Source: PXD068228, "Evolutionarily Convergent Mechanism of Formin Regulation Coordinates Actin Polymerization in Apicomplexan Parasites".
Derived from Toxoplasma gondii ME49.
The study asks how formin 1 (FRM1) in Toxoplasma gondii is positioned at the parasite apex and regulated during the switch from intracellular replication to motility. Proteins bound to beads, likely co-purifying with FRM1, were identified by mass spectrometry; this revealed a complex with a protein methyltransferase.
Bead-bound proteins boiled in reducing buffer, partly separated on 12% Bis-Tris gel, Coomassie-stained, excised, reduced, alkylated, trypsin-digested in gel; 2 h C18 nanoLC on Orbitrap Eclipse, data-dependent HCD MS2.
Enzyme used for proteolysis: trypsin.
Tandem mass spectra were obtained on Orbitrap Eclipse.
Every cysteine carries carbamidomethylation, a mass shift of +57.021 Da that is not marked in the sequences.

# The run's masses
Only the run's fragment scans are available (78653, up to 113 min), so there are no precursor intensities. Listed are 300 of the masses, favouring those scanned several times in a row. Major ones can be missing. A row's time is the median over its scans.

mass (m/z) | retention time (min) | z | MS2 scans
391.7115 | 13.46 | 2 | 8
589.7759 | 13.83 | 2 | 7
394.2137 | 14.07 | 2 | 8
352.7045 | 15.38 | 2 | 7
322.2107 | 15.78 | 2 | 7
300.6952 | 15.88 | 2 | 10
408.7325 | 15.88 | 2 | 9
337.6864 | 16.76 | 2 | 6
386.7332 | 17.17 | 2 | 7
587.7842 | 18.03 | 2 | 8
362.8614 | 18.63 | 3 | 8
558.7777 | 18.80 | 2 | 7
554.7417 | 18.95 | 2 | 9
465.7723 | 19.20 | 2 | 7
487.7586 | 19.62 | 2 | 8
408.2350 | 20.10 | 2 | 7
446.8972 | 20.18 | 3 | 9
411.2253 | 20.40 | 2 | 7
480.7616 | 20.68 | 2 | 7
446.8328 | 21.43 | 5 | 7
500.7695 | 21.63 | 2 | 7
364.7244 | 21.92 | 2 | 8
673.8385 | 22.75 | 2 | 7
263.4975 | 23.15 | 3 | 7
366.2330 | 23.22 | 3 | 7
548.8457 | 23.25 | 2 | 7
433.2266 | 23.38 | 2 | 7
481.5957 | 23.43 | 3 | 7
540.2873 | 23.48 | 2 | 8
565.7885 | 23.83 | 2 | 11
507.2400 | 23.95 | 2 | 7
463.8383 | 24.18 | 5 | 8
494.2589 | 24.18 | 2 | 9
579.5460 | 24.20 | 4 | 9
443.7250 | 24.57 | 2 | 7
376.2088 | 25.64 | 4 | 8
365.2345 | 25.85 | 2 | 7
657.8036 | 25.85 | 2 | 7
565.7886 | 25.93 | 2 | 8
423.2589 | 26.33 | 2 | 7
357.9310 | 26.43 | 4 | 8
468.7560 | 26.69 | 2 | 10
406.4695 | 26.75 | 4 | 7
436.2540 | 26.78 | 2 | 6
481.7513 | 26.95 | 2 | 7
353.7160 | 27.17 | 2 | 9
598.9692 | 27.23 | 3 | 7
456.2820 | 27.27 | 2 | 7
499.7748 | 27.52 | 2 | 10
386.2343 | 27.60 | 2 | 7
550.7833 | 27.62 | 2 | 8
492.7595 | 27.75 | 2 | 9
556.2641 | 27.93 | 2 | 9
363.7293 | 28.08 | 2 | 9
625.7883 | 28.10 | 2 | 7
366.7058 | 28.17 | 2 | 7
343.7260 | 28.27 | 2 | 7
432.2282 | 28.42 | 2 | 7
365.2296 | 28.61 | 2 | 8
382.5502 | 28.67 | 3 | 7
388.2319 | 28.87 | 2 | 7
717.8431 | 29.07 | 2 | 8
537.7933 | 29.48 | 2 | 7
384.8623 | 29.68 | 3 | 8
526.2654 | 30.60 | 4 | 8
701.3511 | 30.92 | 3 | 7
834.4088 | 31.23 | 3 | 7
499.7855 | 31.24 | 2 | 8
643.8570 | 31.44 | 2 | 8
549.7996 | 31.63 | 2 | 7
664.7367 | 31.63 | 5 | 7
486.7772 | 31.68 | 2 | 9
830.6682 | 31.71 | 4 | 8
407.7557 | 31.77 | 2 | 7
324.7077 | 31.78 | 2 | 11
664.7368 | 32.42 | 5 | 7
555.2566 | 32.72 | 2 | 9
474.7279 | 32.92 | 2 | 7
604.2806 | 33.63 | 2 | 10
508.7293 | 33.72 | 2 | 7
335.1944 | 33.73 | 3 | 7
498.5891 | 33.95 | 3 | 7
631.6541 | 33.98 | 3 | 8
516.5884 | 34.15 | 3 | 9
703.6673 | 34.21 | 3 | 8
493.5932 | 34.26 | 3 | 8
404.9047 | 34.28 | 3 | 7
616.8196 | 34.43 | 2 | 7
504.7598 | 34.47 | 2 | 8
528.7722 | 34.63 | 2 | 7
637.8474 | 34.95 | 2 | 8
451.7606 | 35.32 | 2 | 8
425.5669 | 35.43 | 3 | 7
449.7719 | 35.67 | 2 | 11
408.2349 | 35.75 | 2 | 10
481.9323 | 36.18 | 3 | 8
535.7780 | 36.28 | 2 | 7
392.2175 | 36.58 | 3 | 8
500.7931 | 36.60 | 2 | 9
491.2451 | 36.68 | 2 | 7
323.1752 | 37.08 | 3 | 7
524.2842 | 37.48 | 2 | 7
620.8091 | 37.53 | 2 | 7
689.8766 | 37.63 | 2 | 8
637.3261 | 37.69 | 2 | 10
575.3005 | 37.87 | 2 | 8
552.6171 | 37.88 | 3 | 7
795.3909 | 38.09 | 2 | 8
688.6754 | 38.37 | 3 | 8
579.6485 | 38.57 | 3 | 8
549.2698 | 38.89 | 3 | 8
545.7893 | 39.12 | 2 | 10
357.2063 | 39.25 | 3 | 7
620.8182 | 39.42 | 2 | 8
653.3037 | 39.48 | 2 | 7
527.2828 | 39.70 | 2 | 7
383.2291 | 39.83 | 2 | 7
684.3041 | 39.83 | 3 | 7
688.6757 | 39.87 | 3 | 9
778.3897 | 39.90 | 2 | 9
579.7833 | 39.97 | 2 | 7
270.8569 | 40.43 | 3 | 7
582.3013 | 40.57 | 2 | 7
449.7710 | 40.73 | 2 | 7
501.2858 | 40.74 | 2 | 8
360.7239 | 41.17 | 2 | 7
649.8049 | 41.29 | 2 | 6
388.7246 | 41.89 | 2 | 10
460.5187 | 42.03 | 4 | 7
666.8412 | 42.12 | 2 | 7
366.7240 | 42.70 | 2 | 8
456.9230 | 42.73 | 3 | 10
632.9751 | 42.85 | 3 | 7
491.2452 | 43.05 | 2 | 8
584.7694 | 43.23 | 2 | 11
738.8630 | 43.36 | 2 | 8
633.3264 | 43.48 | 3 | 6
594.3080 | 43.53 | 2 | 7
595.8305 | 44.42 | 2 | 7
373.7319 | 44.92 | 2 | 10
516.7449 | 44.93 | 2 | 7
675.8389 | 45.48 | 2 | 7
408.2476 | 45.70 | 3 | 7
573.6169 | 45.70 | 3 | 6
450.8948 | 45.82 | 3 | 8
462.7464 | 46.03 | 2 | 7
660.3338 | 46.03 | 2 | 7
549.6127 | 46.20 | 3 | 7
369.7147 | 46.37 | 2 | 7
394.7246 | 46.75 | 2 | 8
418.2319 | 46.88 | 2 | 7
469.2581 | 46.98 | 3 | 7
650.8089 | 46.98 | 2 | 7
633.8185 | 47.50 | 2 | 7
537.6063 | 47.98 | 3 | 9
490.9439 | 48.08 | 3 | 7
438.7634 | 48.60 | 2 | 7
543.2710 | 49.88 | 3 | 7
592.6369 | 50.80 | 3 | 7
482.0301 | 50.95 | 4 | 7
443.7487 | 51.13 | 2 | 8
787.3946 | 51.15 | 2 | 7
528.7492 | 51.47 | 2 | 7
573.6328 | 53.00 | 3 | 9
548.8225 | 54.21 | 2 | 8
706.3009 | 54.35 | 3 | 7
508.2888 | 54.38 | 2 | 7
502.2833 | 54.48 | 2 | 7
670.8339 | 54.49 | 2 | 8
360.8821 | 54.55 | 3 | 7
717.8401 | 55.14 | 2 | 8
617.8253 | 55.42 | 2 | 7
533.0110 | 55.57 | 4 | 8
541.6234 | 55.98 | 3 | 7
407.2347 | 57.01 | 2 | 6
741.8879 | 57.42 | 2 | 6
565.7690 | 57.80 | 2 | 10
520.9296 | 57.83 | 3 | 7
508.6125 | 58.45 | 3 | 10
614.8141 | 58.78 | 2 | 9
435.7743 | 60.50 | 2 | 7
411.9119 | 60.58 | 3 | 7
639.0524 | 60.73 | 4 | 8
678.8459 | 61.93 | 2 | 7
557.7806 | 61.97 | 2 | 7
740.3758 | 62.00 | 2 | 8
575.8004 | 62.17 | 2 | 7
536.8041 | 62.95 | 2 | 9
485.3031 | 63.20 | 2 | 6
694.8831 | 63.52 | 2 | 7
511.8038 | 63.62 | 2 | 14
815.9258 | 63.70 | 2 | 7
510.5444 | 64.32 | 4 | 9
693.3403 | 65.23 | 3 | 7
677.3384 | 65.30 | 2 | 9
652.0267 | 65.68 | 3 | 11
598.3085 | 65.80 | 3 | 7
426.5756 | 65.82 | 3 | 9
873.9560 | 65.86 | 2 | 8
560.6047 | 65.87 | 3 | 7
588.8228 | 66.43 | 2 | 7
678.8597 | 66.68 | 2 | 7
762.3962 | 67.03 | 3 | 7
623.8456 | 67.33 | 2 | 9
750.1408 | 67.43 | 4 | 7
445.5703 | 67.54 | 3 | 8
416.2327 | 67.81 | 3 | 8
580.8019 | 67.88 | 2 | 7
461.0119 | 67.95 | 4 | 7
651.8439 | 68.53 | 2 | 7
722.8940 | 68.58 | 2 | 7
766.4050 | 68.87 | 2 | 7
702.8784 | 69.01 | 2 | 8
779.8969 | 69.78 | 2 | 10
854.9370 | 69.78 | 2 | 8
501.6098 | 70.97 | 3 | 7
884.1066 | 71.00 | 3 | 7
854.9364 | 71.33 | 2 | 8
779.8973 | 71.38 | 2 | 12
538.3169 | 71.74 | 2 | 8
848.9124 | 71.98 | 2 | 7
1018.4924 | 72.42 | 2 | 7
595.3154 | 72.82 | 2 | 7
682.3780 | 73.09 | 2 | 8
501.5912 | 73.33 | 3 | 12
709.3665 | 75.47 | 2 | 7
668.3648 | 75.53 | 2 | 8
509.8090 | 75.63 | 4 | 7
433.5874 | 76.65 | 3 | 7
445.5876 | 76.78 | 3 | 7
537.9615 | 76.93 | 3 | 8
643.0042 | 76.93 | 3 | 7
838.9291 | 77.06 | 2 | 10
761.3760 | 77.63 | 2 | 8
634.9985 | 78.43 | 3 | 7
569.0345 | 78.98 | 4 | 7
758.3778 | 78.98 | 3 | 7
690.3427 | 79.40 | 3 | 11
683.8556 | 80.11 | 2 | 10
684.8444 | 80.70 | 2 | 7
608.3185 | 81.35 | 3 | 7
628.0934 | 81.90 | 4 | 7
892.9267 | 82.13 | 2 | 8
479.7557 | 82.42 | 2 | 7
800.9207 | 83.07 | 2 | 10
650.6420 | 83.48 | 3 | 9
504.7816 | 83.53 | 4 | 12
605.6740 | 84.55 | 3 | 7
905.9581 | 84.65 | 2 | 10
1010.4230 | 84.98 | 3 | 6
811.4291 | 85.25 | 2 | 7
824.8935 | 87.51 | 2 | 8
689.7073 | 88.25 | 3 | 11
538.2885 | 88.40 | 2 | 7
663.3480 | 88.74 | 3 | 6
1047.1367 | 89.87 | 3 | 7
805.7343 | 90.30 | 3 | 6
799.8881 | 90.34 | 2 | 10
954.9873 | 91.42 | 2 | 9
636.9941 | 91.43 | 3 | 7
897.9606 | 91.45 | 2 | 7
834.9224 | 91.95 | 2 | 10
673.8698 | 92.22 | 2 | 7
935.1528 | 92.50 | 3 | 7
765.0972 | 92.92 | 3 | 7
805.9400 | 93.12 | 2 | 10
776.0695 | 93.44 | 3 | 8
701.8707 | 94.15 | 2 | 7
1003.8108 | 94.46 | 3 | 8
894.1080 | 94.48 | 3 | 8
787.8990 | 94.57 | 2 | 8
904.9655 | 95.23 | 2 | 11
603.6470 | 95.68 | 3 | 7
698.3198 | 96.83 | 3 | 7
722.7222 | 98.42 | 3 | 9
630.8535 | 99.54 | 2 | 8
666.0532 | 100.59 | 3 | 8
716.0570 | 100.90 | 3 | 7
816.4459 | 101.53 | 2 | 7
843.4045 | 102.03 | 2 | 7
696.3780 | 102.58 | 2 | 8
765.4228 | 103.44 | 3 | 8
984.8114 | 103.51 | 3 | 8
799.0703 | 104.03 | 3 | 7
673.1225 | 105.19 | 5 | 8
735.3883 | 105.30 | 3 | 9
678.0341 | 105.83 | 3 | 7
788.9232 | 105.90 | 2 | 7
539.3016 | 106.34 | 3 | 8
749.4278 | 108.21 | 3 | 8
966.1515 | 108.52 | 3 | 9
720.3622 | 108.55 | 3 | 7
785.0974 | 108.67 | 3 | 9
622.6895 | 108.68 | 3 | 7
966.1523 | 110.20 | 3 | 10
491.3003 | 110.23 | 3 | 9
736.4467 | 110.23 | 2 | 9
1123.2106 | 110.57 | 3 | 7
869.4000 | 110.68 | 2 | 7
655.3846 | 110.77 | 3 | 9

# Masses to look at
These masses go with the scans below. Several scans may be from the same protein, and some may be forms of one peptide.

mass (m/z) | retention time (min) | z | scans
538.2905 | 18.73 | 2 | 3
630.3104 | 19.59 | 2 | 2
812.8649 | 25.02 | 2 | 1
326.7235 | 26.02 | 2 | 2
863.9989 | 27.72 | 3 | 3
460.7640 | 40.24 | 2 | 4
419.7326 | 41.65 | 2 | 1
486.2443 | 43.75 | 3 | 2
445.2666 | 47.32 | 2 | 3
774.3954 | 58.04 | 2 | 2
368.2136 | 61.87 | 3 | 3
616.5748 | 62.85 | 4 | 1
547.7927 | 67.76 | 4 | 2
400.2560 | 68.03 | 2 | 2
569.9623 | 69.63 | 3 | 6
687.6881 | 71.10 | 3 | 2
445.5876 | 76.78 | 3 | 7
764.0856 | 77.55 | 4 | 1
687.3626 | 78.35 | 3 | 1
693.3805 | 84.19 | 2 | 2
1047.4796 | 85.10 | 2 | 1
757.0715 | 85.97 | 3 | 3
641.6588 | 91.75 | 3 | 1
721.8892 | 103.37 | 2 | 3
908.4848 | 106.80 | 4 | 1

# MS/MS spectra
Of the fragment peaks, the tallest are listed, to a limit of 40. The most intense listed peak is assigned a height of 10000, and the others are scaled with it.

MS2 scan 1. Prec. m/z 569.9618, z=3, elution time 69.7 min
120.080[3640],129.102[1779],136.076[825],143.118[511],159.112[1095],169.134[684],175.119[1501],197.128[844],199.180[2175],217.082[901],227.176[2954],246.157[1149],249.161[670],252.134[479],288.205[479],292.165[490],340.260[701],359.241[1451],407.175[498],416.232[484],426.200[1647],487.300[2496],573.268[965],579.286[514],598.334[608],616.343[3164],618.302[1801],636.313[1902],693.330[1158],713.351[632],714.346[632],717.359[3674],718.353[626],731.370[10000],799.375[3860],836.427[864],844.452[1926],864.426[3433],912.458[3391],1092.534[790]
Likeliest peptide: KYPVGGDFLDEQLAR
ID confidence: confident, 99%
Other possibilities: none in contention
Peak annotations: {"731.370": "y6", "717.359": "b7", "120.080": "F immonium", "864.426": "b8", "616.343": "y5", "487.300": "y4", "844.452": "y7", "426.200": "PVGGD internal", "175.119": "y1", "359.241": "y3", "246.157": "y2", "573.268": "PVGGDF internal", "836.427": "a8", "197.128": "PV internal", "136.076": "Y immonium", "1092.534": "b10", "169.134": "PV-CO internal", "714.346": "y6-NH3", "598.334": "y5-H2O", "292.165": "b2"}

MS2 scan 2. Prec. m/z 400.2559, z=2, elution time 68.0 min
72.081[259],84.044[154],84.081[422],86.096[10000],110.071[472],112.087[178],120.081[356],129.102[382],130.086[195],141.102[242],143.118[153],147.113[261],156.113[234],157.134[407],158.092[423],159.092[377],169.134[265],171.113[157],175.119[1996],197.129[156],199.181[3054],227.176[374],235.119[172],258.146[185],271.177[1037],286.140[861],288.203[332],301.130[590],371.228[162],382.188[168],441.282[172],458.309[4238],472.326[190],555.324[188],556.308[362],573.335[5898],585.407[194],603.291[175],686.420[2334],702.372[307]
Likeliest peptide: LLDGILR
ID confidence: fairly confident, 85%
Other possibilities: none in contention
Peak annotations: {"86.096": "L/I immonium", "573.335": "y5", "458.309": "y4", "199.181": "a2", "686.420": "y6", "175.119": "y1", "271.177": "y2-NH3", "286.140": "LDG internal", "158.092": "y1-NH3", "227.176": "b2", "556.308": "y5-NH3", "288.203": "y2", "555.324": "y5-H2O", "112.087": "R-NH3 immonium", "441.282": "y4-NH3", "171.113": "GI internal", "143.118": "GI-CO internal"}

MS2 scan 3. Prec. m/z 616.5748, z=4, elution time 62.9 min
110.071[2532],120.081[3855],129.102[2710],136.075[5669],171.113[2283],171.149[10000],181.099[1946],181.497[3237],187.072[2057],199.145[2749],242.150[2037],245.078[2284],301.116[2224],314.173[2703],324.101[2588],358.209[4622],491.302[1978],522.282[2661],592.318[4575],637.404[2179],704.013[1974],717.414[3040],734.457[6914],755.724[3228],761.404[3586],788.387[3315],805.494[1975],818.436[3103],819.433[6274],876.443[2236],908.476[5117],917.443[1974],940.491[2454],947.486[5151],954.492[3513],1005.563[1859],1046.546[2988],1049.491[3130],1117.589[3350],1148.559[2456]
Likeliest peptide: VVDELTGHEGPIVAVAFHPHPNK
ID confidence: fairly confident, 90%
Other possibilities: none in contention
Peak annotations: {"171.149": "a2", "947.486": "y8", "358.209": "y3", "592.318": "y5", "120.081": "F immonium", "954.492": "y18²⁺", "1117.589": "y10", "755.724": "y21³⁺", "1046.546": "y9", "199.145": "b2", "129.102": "y1-H2O", "314.173": "b3", "110.071": "H immonium", "876.443": "y7", "242.150": "AVA internal"}
Apparently also in the isolation window: GENILTLTAEAPPPAKPK [z=3] - b2 187.072, b3 301.116, y6 637.404, y7 734.457, y8 805.494

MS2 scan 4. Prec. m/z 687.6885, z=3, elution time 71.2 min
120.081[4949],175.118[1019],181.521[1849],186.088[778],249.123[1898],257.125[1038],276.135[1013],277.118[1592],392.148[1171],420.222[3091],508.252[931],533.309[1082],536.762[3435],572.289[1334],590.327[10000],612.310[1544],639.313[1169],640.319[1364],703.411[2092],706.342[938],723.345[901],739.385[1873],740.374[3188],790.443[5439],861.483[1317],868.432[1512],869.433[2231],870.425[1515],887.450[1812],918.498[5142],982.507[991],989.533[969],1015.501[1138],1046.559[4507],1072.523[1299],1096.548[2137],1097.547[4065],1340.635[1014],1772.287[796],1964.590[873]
Likeliest peptide: AGVGGAAQQFQGAGASLGLGTSR
ID confidence: confident, 99%
Other possibilities: none in contention
Peak annotations: {"590.327": "y6", "790.443": "y8", "918.498": "y10", "120.081": "F immonium", "1046.559": "y12", "740.374": "b9", "420.222": "y4", "869.433": "b10-H2O", "703.411": "y7", "887.450": "b10", "612.310": "b8", "870.425": "b10-NH3", "861.483": "y9", "1072.523": "b12", "1015.501": "b11", "533.309": "y5", "257.125": "QQ internal", "175.118": "y1", "1340.635": "b16-H2O", "276.135": "QF internal", "989.533": "y11", "723.345": "b9-NH3", "186.088": "QG internal"}

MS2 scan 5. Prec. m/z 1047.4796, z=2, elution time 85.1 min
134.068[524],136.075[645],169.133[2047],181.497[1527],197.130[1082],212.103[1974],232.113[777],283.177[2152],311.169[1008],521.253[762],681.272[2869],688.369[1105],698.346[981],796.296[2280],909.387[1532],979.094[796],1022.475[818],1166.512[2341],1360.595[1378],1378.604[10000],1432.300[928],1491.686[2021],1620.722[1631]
Likeliest peptide: GGPVYELPDGSLLDCDCVK
ID confidence: confident, 99%
Other possibilities: none in contention
Peak annotations: {"1378.604": "y12", "681.272": "y5", "1166.512": "y10", "796.296": "y6", "283.177": "a4", "169.133": "PV-CO internal", "1491.686": "y13", "212.103": "b3", "1620.722": "y14", "909.387": "y7", "1360.595": "y12-H2O", "197.130": "PV internal", "311.169": "b4", "698.346": "b7-H2O", "1022.475": "y8", "136.075": "Y immonium"}

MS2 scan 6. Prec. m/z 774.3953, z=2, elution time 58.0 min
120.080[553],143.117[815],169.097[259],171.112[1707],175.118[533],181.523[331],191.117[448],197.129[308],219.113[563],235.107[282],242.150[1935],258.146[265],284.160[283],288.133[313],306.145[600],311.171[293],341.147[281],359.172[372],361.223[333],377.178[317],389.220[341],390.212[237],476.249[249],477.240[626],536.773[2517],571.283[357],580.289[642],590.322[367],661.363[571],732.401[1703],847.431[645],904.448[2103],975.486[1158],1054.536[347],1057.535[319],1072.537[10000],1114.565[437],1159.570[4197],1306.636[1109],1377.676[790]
Likeliest peptide: AVAFSPAGDAALSGASR
ID confidence: confident, 99%
Other possibilities: none in contention
Peak annotations: {"1072.537": "y12", "1159.570": "y13", "536.773": "y12²⁺", "904.448": "y10", "242.150": "b3", "171.112": "b2", "732.401": "y8", "975.486": "y11", "1306.636": "y14", "143.117": "a2", "1377.676": "y15", "847.431": "y9", "580.289": "y13²⁺", "477.240": "y5", "306.145": "AFS internal", "661.363": "y7", "219.113": "AF internal", "120.080": "F immonium", "175.118": "y1", "191.117": "AF-CO internal", "590.322": "y6", "571.283": "y13-H2O²⁺", "1054.536": "y12-H2O", "389.220": "b4", "361.223": "a4", "288.133": "AFS-H2O internal", "235.107": "FS internal", "341.147": "PAGD internal", "258.146": "LSG internal", "169.097": "PA internal", "476.249": "b5", "390.212": "y4"}

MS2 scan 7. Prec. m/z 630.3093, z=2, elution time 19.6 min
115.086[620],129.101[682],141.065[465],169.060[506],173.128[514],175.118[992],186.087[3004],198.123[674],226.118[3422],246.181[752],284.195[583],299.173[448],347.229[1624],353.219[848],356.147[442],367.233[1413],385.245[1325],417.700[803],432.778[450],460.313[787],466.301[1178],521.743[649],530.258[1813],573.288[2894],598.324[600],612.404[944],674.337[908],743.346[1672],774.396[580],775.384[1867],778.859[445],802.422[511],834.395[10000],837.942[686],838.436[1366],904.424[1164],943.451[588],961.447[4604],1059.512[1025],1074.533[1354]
Likeliest peptide: ANLGETTPEEAK
ID confidence: confident, 99%
Other possibilities: none in contention
Peak annotations: {"961.447": "y9", "186.087": "b2", "573.288": "y5", "775.384": "y7", "1074.533": "y10", "904.424": "y8", "674.337": "y6", "129.101": "y1-H2O", "169.060": "b2-NH3", "299.173": "b3", "356.147": "PEE internal"}

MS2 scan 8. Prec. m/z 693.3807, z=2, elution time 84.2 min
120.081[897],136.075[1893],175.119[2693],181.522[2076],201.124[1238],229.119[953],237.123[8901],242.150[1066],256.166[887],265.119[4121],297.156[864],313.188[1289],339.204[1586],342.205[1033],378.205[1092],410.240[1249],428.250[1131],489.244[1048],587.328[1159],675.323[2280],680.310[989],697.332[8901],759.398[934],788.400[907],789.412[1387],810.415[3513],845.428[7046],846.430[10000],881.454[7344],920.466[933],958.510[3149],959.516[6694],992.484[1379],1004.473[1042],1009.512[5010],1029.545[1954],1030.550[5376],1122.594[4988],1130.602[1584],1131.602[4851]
Likeliest peptide: AALTALGLWNAER
ID confidence: confident, 99%
Other possibilities: none in contention
Peak annotations: {"845.428": "y7", "958.510": "y8", "175.119": "y1", "675.323": "y5", "1029.545": "y9", "339.204": "b4-H2O", "1130.602": "y10", "410.240": "b5-H2O", "428.250": "b5", "242.150": "ALG internal", "489.244": "y4", "788.400": "y6", "256.166": "b3"}

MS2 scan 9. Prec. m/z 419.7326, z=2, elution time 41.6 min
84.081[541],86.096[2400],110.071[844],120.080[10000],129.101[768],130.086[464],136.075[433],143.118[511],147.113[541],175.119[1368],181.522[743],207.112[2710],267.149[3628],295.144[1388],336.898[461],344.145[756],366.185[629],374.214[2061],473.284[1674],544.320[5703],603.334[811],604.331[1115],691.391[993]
Likeliest peptide: FFAVAAGR
ID confidence: confident, 99%
Other possibilities: none in contention
Peak annotations: {"120.080": "F immonium", "544.320": "y6", "267.149": "a2", "374.214": "y4", "473.284": "y5", "295.144": "b2", "175.119": "y1", "691.391": "y7", "366.185": "b3"}

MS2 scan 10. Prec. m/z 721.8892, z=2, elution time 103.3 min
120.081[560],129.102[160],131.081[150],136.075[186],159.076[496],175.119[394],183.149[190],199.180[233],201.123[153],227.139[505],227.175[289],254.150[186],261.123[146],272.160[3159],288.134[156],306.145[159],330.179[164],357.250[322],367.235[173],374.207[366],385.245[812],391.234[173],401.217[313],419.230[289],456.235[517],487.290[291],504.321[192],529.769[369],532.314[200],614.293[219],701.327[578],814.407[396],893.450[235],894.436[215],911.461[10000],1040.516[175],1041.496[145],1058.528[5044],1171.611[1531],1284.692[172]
Likeliest peptide: SALLFPLSFYER
ID confidence: confident, 99%
Other possibilities: none in contention
Peak annotations: {"911.461": "y7", "1058.528": "y8", "272.160": "b3", "1171.611": "y9", "385.245": "b4", "701.327": "y5", "120.081": "F immonium", "456.235": "y7²⁺", "159.076": "b2", "814.407": "y6", "175.119": "y1", "529.769": "y8²⁺", "357.250": "a4", "227.175": "LL internal", "893.450": "y7-H2O", "199.180": "LL-CO internal", "614.293": "y4", "894.436": "y7-NH3", "532.314": "b5", "504.321": "a5", "254.150": "b3-H2O", "136.075": "Y immonium", "1040.516": "y8-H2O", "367.235": "b4-H2O", "1284.692": "y10", "201.123": "LS internal", "131.081": "a2", "1041.496": "y8-NH3"}

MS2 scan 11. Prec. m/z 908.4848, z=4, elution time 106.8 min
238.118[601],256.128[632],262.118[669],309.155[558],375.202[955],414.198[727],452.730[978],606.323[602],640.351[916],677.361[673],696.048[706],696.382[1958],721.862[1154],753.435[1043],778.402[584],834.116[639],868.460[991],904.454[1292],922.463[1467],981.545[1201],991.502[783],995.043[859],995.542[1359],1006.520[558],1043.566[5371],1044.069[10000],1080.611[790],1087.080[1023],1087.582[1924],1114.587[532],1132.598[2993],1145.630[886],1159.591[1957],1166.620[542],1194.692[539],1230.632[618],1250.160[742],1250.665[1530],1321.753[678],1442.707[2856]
Likeliest peptide: PPPTAAAASASPLPASASPPIGGEDVGALVIDIGAHTVR
ID confidence: fairly confident, 90%
Other possibilities: none in contention
Peak annotations: {"1044.069": "y21²⁺ isotope", "1043.566": "y21²⁺", "1132.598": "b13", "1087.582": "y22²⁺ isotope", "1250.665": "y26²⁺ isotope", "922.463": "b11", "995.542": "y20²⁺ isotope", "904.454": "b11-H2O", "981.545": "y9", "753.435": "y7", "1087.080": "y22²⁺", "868.460": "y8", "375.202": "b4-H2O", "640.351": "y6", "995.043": "y20²⁺", "1080.611": "y10", "1250.160": "y26²⁺", "414.198": "PASAS internal", "696.048": "y21³⁺", "1321.753": "y13", "677.361": "b8", "256.128": "ASP internal", "606.323": "b7", "238.118": "ASP-H2O internal", "1114.587": "b13-H2O"}
Apparently also in the isolation window: NFLPDAPAPALCDFLR [z=2] - b2 262.118, y8 991.502, y10 1159.591, y11 1230.632, y13 1442.707

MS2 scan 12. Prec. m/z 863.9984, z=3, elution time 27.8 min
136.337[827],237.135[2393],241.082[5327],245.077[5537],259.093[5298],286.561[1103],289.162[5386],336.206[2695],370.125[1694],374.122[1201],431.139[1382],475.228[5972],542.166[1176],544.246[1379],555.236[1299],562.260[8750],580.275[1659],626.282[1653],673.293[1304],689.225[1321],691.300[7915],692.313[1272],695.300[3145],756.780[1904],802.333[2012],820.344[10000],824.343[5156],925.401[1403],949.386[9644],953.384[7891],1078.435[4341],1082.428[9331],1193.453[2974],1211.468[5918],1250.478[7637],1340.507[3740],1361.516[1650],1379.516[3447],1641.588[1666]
Likeliest peptide: VHVDEDEEEEEGDEEEESGEGGR
ID confidence: confident, 99%
Other possibilities: none in contention
Peak annotations: {"820.344": "y8", "949.386": "y9", "1082.428": "b9", "562.260": "y6", "691.300": "y7", "953.384": "b8", "1250.478": "y12", "475.228": "y5", "1211.468": "b10", "245.077": "DE internal", "289.162": "y3", "241.082": "EE-H2O internal", "259.093": "EE internal", "824.343": "b7", "1078.435": "y10", "1340.507": "b11", "1379.516": "y13", "695.300": "b6", "1193.453": "y11", "336.206": "b3", "237.135": "b2", "802.333": "y8-H2O", "756.780": "b13²⁺", "1641.588": "b14", "580.275": "b5", "1361.516": "y13-H2O", "431.139": "EEGD internal", "544.246": "y6-H2O", "673.293": "y7-H2O", "374.122": "EDE internal"}

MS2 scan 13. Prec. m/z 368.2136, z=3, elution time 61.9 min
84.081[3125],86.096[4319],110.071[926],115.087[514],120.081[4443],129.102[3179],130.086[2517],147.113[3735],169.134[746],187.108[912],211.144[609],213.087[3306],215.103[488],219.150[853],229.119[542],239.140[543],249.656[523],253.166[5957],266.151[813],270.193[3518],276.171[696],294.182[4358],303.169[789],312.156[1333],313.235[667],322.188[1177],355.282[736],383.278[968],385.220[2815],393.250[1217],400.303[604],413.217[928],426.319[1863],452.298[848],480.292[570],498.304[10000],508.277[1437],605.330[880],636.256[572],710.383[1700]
Likeliest peptide: LRLDPDVFK
ID confidence: confident, 99%
Other possibilities: none in contention
Peak annotations: {"498.304": "b4", "253.166": "b2-NH3", "120.081": "F immonium", "294.182": "y2", "86.096": "L/I immonium", "147.113": "y1", "270.193": "b2", "213.087": "DP internal", "129.102": "y1-H2O", "84.081": "K-NH3 immonium", "385.220": "RLD internal", "130.086": "y1-NH3", "710.383": "b6", "508.277": "y4", "312.156": "PDV internal", "393.250": "y3", "383.278": "b3", "187.108": "DV-CO internal", "605.330": "y5", "303.169": "y5²⁺", "355.282": "a3", "276.171": "y2-H2O", "480.292": "b4-H2O", "229.119": "LD internal", "249.656": "b4²⁺", "215.103": "DV internal"}

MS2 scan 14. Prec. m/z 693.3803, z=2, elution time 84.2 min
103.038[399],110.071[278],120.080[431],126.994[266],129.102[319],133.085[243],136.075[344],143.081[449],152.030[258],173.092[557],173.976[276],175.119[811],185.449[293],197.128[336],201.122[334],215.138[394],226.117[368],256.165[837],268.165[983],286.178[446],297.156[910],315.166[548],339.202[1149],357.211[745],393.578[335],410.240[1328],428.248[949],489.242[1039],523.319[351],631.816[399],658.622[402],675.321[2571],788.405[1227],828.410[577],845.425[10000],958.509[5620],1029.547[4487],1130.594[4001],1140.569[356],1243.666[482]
Same precursor as scan 8 and at about the same time. The peaks in common include scan 8's y1, y4, y5, y6, y7, y8, y9 and y10.
Likeliest peptide: AALTALGLWNAER
ID confidence: confident, 99%
Other possibilities: none in contention
Peak annotations: {"845.425": "y7", "958.509": "y8", "1029.547": "y9", "1130.594": "y10", "675.321": "y5", "410.240": "b5-H2O", "788.405": "y6", "339.202": "b4-H2O", "489.242": "y4", "268.165": "ALT-H2O internal", "428.248": "b5", "256.165": "b3", "175.119": "y1", "357.211": "b4", "173.092": "TA internal", "143.081": "b2", "286.178": "ALT internal", "215.138": "LT internal", "523.319": "b6-H2O", "197.128": "LT-H2O internal"}

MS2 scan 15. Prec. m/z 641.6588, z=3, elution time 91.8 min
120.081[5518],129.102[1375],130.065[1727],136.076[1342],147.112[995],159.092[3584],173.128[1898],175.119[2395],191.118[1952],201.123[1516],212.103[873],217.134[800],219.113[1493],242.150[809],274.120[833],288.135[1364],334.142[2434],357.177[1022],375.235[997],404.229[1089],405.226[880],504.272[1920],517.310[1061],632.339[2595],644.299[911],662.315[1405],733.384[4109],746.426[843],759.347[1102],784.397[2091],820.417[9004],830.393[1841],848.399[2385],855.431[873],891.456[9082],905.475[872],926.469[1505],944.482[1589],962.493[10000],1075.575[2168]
Likeliest peptide: FADVAASWLAASTQETVR
ID confidence: confident, 99%
Other possibilities: none in contention
Peak annotations: {"962.493": "y9", "891.456": "y8", "820.417": "y7", "120.081": "F immonium", "733.384": "y6", "159.092": "W immonium", "632.339": "y5", "334.142": "b3", "175.119": "y1", "848.399": "b8", "1075.575": "y10", "191.118": "a2", "504.272": "y4", "173.128": "TV-CO internal", "830.393": "b8-H2O", "944.482": "y9-H2O", "201.123": "TV internal", "219.113": "b2", "662.315": "b7", "357.177": "ADVA internal", "375.235": "y3", "644.299": "b7-H2O", "274.120": "SW internal", "242.150": "VAA internal"}

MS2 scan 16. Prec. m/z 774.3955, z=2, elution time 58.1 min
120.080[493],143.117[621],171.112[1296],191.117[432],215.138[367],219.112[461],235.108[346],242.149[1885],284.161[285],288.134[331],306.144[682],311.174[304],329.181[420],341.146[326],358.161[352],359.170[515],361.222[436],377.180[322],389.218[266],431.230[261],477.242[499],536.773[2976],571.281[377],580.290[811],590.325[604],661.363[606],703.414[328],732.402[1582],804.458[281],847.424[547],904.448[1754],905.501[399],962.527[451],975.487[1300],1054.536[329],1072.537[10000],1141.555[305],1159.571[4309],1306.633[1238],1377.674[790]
The same precursor as scan 6 and at about the same time. Recurring here: that scan's y10, y11, y12, y12²⁺, y13, y13²⁺, y14 and y15.
Likeliest peptide: AVAFSPAGDAALSGASR
ID confidence: confident, 99%
Other possibilities: none in contention
Peak annotations: {"1072.537": "y12", "1159.571": "y13", "536.773": "y12²⁺", "242.149": "b3", "904.448": "y10", "732.402": "y8", "975.487": "y11", "171.112": "b2", "1306.633": "y14", "580.290": "y13²⁺", "1377.674": "y15", "306.144": "AFS internal", "143.117": "a2", "661.363": "y7", "590.325": "y6", "847.424": "y9", "477.242": "y5", "120.080": "F immonium", "219.112": "AF internal", "361.222": "a4", "191.117": "AF-CO internal", "329.181": "ALSG internal", "571.281": "y13-H2O²⁺", "235.108": "FS internal", "288.134": "AFS-H2O internal", "1054.536": "y12-H2O", "341.146": "PAGD internal", "1141.555": "y13-H2O", "389.218": "b4"}

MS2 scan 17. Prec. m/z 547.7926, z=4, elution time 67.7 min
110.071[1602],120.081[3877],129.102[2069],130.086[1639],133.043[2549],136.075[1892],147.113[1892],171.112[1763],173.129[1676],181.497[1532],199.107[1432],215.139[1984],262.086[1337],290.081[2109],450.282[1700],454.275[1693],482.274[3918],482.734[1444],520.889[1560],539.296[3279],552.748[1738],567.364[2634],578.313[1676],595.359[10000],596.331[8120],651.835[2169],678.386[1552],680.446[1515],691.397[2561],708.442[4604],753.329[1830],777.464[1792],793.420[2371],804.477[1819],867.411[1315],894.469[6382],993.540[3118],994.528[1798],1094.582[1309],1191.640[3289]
Likeliest peptide: ERPVLLCEPTVTDVEFRK
ID confidence: confident, 98%
Other possibilities: none in contention
Peak annotations: {"595.359": "b5", "596.331": "y10²⁺", "894.469": "y7", "708.442": "b6", "482.274": "b4", "120.081": "F immonium", "1191.640": "y10", "993.540": "y8", "567.364": "a5", "133.043": "C(cam) immonium", "793.420": "y6", "651.835": "y11-H2O²⁺", "290.081": "CE internal", "129.102": "y1-H2O", "147.113": "y1", "171.112": "PT-CO internal", "450.282": "y3", "130.086": "y1-NH3", "680.446": "a6", "199.107": "PT internal", "262.086": "CE-CO internal", "1094.582": "b9"}

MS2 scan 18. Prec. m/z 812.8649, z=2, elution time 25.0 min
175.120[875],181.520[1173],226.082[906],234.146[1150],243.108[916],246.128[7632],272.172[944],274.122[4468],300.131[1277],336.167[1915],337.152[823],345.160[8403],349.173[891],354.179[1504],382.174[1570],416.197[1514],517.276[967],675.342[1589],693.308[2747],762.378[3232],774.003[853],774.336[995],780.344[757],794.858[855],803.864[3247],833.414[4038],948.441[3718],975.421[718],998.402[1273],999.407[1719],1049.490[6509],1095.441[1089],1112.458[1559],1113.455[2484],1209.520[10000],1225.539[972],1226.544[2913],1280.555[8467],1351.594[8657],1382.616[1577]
Likeliest peptide: CLAACTDASSASASPR
ID confidence: fairly confident, 90%
Other possibilities: none in contention
Peak annotations: {"1209.520": "y12", "1351.594": "y14", "1280.555": "y13", "345.160": "b3", "246.128": "a2", "1049.490": "y11", "274.122": "b2", "833.414": "y9", "948.441": "y10", "762.378": "y8", "675.342": "y7", "416.197": "b4", "517.276": "y5", "272.172": "y2", "175.120": "y1"}

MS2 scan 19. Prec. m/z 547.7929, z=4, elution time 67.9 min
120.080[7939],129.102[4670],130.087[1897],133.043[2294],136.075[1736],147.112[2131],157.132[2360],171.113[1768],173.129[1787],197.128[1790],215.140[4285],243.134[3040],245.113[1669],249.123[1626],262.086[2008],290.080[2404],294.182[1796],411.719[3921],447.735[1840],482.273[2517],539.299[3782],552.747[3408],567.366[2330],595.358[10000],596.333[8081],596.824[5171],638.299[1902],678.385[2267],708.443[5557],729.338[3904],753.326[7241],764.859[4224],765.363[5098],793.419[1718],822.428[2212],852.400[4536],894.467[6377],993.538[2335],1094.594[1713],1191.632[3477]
Same precursor as scan 17 and at about the same time. Shared peaks include scan 17's b5, b6, y1, y6, y7, y8, y10 and y10²⁺.
Likeliest peptide: ERPVLLCEPTVTDVEFRK
ID confidence: confident, 99%
Other possibilities: none in contention
Peak annotations: {"595.358": "b5", "596.333": "y10²⁺", "120.080": "F immonium", "894.467": "y7", "708.443": "b6", "129.102": "y1-H2O", "1191.632": "y10", "482.273": "b4", "290.080": "CE internal", "993.538": "y8", "567.366": "a5", "133.043": "C(cam) immonium", "678.385": "y5", "147.112": "y1", "262.086": "CE-CO internal", "130.087": "y1-NH3", "447.735": "y7²⁺", "197.128": "PV internal", "793.419": "y6", "1094.594": "y9"}

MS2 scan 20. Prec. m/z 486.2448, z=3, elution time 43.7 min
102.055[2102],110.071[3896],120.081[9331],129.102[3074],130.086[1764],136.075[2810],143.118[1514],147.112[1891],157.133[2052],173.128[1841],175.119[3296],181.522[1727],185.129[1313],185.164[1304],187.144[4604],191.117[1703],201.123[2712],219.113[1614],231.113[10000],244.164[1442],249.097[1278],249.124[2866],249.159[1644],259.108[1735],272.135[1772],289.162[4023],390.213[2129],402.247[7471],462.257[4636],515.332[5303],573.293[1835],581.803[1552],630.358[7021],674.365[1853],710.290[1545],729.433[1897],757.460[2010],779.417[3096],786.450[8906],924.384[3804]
Likeliest peptide: EFEQHGVDIINR
ID confidence: confident, 99%
Other possibilities: none in contention
Peak annotations: {"120.081": "F immonium", "786.450": "y7", "402.247": "y3", "630.358": "y5", "515.332": "y4", "462.257": "y8²⁺", "289.162": "y2", "110.071": "H immonium", "924.384": "b8-H2O", "175.119": "y1", "249.124": "a2", "102.055": "a1", "729.433": "y6", "272.135": "y2-NH3", "259.108": "b2-H2O", "581.803": "y10-H2O²⁺", "710.290": "b6-H2O"}

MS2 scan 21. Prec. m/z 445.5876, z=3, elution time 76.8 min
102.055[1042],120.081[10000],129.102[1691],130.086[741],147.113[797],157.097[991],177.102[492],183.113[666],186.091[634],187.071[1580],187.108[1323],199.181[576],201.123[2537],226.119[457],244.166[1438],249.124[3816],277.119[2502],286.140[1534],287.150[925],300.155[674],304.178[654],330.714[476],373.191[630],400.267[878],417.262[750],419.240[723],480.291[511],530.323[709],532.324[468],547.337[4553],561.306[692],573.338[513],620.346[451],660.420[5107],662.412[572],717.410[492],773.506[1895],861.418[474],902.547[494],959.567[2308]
Likeliest peptide: FEVGEILFRPK
ID confidence: confident, 99%
Other possibilities: none in contention
Peak annotations: {"120.081": "F immonium", "660.420": "y5", "547.337": "y4", "249.124": "a2", "277.119": "b2", "959.567": "y8", "773.506": "y6", "129.102": "y1-H2O", "187.071": "GE internal", "286.140": "EVG internal", "244.166": "y2", "102.055": "E immonium", "157.097": "VG internal", "400.267": "y3", "147.113": "y1", "417.262": "LFR internal", "130.086": "y1-NH3", "300.155": "GEI internal", "304.178": "FR internal", "480.291": "y8²⁺", "902.547": "y7", "330.714": "y5²⁺"}

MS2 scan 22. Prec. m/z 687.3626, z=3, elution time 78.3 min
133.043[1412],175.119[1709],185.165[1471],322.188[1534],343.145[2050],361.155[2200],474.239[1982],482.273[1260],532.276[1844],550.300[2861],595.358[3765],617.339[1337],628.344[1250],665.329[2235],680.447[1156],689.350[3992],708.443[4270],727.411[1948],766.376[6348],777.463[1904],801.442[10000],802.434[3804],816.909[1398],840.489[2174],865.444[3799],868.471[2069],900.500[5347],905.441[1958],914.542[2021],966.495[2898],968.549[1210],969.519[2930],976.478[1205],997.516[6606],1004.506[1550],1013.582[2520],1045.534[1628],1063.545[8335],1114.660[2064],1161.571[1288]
Relative to scan 17, the neutral mass is about 128.08 Da lighter. The peaks in common include scan 17's b4, b5 and b6. Moved by the same mass: scan 17's y6 to 665.329 (y5 here), y7 to 766.376 (y6 here), y10 to 1063.545 (y9 here).
Likeliest peptide: ERPVLLCEPTVTDVEFR
ID confidence: fairly confident, 90%
Other possibilities: none in contention
Peak annotations: {"1063.545": "y9", "997.516": "b8", "766.376": "y6", "708.443": "b6", "865.444": "y7", "595.358": "b5", "969.519": "a8", "966.495": "y8", "550.300": "y4", "665.329": "y5", "868.471": "b7", "532.276": "y9²⁺", "175.119": "y1", "1045.534": "y9-H2O", "322.188": "y2", "133.043": "C(cam) immonium", "482.273": "b4", "680.447": "a6"}

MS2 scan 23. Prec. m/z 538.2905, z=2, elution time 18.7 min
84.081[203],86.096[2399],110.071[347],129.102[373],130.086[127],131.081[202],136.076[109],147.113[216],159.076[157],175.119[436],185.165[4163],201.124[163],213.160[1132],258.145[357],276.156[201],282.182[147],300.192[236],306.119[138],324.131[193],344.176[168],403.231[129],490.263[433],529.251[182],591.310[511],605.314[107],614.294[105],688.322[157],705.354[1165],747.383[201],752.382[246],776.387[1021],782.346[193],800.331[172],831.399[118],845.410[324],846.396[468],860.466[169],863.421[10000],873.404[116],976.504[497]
Likeliest peptide: VISANTSVER
ID confidence: confident, 99%
Other possibilities: none in contention
Peak annotations: {"863.421": "y8", "185.165": "a2", "86.096": "L/I immonium", "705.354": "y6", "213.160": "b2", "776.387": "y7", "591.310": "y5", "976.504": "y9", "846.396": "y8-NH3", "175.119": "y1", "490.263": "y4", "845.410": "y8-H2O", "300.192": "b3", "131.081": "SA-CO internal", "344.176": "y6-H2O²⁺", "201.124": "IS internal", "159.076": "SA internal", "688.322": "y6-NH3", "282.182": "b3-H2O", "403.231": "y3"}

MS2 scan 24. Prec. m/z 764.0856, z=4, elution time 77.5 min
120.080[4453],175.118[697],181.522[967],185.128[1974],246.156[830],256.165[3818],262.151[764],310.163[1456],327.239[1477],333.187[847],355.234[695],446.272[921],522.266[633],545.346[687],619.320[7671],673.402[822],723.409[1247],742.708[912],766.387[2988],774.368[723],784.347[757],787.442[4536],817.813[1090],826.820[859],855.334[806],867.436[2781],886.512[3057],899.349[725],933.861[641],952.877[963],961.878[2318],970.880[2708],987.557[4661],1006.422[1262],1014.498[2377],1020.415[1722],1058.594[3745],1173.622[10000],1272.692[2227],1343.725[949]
Likeliest peptide: EDTSQEDSHHADQTAGSSGVFTFPFEAR
ID confidence: fairly confident, 90%
Other possibilities: none in contention
Peak annotations: {"619.320": "y5", "120.080": "F immonium", "766.387": "y6", "867.436": "y7", "970.880": "b19²⁺", "1014.498": "y8", "961.878": "b19-H2O²⁺", "1020.415": "b20²⁺", "310.163": "y5²⁺", "817.813": "b15-H2O²⁺", "826.820": "b15²⁺", "246.156": "y2", "855.334": "b16²⁺", "175.118": "y1", "933.861": "b18-NH3²⁺", "522.266": "y4"}

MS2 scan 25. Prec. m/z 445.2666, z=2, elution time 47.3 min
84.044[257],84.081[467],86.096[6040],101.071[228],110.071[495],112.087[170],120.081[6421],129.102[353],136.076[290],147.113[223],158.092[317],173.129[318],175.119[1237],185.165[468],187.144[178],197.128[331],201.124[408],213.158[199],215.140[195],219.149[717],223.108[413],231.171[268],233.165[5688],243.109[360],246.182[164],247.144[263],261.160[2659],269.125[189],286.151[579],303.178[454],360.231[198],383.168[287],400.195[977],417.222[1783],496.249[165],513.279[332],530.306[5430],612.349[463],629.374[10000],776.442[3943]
Likeliest peptide: no confident match

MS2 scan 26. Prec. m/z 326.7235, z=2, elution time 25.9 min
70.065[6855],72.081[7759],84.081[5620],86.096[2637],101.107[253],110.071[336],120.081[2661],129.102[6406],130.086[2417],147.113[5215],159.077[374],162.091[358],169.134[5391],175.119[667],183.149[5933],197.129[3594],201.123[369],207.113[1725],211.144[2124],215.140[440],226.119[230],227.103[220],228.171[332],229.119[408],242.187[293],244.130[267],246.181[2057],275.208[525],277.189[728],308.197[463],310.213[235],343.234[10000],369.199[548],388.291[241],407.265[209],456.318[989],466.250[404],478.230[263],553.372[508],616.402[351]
Likeliest peptide: none found

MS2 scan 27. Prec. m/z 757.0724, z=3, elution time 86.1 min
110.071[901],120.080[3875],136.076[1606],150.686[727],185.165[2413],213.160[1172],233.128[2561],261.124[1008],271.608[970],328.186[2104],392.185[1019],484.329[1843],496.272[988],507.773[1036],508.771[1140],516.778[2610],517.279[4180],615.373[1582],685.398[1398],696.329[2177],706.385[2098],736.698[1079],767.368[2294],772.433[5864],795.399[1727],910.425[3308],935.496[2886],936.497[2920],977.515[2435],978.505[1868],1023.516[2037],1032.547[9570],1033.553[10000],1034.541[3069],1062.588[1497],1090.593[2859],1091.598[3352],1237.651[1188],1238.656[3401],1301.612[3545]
Likeliest peptide: VSNELHSPLLFPYSNSPVLR
ID confidence: fairly confident, 90%
Other possibilities: none in contention
Peak annotations: {"1033.553": "y9 isotope", "1032.547": "y9", "772.433": "y7", "120.080": "F immonium", "1091.598": "b10 isotope", "936.497": "y8 isotope", "935.496": "y8", "1090.593": "b10", "516.778": "y9²⁺", "233.128": "PY-CO internal", "977.515": "b9", "185.165": "VL-CO internal", "767.368": "b7", "484.329": "y4", "136.076": "Y immonium", "685.398": "y6", "1237.651": "b11", "213.160": "VL internal", "507.773": "y9-H2O²⁺", "261.124": "PY internal", "110.071": "H immonium"}

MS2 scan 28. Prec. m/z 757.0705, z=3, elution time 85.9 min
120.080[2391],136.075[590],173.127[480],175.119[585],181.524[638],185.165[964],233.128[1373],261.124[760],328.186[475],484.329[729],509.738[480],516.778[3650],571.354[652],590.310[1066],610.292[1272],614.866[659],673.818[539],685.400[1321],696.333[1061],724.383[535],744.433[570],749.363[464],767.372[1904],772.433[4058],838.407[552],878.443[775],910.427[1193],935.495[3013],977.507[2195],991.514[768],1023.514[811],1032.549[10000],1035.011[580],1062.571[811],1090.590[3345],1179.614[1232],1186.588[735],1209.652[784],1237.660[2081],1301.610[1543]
The same precursor as scan 27 and at about the same time. The peaks in common include scan 27's b10, b11, y4, y6, y7, y8, y9 and y9²⁺.
Likeliest peptide: VSNELHSPLLFPYSNSPVLR
ID confidence: confident, 99%
Other possibilities: none in contention
Peak annotations: {"1032.549": "y9", "772.433": "y7", "516.778": "y9²⁺", "1090.590": "b10", "935.495": "y8", "120.080": "F immonium", "977.507": "b9", "1237.660": "b11", "767.372": "b7", "233.128": "PY-CO internal", "685.400": "y6", "1179.614": "y10", "590.310": "y10²⁺", "991.514": "b18²⁺", "261.124": "PY internal", "484.329": "y4", "571.354": "y5", "136.075": "Y immonium", "175.119": "y1", "749.363": "b7-H2O"}

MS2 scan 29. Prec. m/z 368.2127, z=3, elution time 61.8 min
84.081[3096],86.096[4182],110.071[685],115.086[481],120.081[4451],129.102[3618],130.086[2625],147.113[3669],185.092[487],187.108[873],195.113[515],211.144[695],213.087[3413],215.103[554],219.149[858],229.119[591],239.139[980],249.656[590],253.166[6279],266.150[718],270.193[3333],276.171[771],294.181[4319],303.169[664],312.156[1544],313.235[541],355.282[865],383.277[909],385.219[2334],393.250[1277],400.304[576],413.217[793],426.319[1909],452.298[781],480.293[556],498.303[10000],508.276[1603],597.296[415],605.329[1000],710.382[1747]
The same precursor as scan 13 and at about the same time. The peaks in common include that scan's b4²⁺, b6, y1, y2, y3, y4, y5 and y5²⁺.
Likeliest peptide: LRLDPDVFK
ID confidence: confident, 99%
Other possibilities: none in contention
Peak annotations: {"498.303": "b4", "253.166": "b2-NH3", "120.081": "F immonium", "294.181": "y2", "86.096": "L/I immonium", "147.113": "y1", "129.102": "y1-H2O", "213.087": "DP internal", "270.193": "b2", "84.081": "K-NH3 immonium", "130.086": "y1-NH3", "385.219": "RLD internal", "710.382": "b6", "508.276": "y4", "312.156": "PDV internal", "393.250": "y3", "605.329": "y5", "383.277": "b3", "187.108": "DV-CO internal", "355.282": "a3", "276.171": "y2-H2O", "303.169": "y5²⁺", "229.119": "LD internal", "249.656": "b4²⁺", "480.293": "b4-H2O", "215.103": "DV internal", "185.092": "DP-CO internal"}

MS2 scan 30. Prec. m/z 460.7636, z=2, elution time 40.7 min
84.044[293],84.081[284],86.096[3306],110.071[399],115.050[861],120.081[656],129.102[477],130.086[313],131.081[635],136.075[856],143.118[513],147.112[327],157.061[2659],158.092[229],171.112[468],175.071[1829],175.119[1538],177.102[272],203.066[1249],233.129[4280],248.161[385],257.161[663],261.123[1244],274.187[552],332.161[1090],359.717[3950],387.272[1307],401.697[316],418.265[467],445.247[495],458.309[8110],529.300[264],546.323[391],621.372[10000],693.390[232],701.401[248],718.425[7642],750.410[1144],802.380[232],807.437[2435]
Likeliest peptide: LGGFQGITK
ID confidence: confident, 99%
Other possibilities: none in contention
Peak annotations: {"86.096": "L/I immonium", "807.437": "y8", "750.410": "y7", "120.081": "F immonium", "143.118": "a2", "129.102": "y1-H2O", "171.112": "b2", "418.265": "y4", "546.323": "y5", "248.161": "y2", "147.112": "y1", "130.086": "y1-NH3", "84.044": "Q-NH3 immonium", "84.081": "K-NH3 immonium", "529.300": "y5-NH3", "693.390": "y6"}

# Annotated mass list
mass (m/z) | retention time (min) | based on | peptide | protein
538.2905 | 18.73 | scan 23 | VISANTSVER | ARP4A
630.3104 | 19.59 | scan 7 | ANLGETTPEEAK | ARP4A
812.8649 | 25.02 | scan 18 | CLAACTDASSASASPR | ARP4A
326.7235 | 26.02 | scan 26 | unknown | -
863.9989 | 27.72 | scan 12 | VHVDEDEEEEEGDEEEESGEGGR | ARP4A
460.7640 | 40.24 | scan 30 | LGGFQGITK | ARP4A
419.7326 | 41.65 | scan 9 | FFAVAAGR | Periodic tryptophan protein PWP2, putative (A0A125YFJ2)
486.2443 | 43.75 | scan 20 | EFEQHGVDIINR | ARP4A
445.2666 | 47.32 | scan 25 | unknown | -
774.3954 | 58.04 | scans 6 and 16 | AVAFSPAGDAALSGASR | Periodic tryptophan protein PWP2, putative (A0A125YFJ2)
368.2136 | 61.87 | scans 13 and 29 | LRLDPDVFK | ARP4A
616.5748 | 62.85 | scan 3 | VVDELTGHEGPIVAVAFHPHPNK | Periodic tryptophan protein PWP2, putative (A0A125YFJ2)
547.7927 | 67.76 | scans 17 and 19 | ERPVLLCEPTVTDVEFRK | ARP4A
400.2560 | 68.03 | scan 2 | LLDGILR | Periodic tryptophan protein PWP2, putative (A0A125YFJ2)
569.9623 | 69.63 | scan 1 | KYPVGGDFLDEQLAR | ARP4A
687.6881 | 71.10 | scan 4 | AGVGGAAQQFQGAGASLGLGTSR | Periodic tryptophan protein PWP2, putative (A0A125YFJ2)
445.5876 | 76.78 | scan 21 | FEVGEILFRPK | ARP4A
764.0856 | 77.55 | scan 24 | EDTSQEDSHHADQTAGSSGVFTFPFEAR | Periodic tryptophan protein PWP2, putative (A0A125YFJ2)
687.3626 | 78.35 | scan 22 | ERPVLLCEPTVTDVEFR | ARP4A
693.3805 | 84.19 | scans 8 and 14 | AALTALGLWNAER | ARP4A
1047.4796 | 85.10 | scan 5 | GGPVYELPDGSLLDCDCVK | ARP4A
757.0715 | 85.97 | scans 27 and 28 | VSNELHSPLLFPYSNSPVLR | ARP4A
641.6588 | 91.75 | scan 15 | FADVAASWLAASTQETVR | ARP4A
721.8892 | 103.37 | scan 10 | SALLFPLSFYER | ARP4A
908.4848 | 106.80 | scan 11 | PPPTAAAASASPLPASASPPIGGEDVGALVIDIGAHTVR | ARP4A

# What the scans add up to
- Scans 1, 5, 7, 8, 10, 11, 12, 13, 14, 15, 17, 18, 19, 20, 21, 22, 23, 27, 28, 29 and 30: 17 peptides of Actin-related protein ARP4A (ARP4A, S8F7M5). These scans cover residues 2-40, 147-158, 167-191, 257-274, 334-348, 409-420, 443-460, 469-491, 547-589, 611-619, 656-675, 678-687 and 713-724 of its 727 residues.
- Scans 2, 3, 4, 6, 9, 16 and 24: 6 peptides of Periodic tryptophan protein PWP2, putative (TGME49_295680, A0A125YFJ2). These scans cover residues 83-110, 183-190, 597-613, 618-640, 774-796 and 958-964 of its 1266 residues.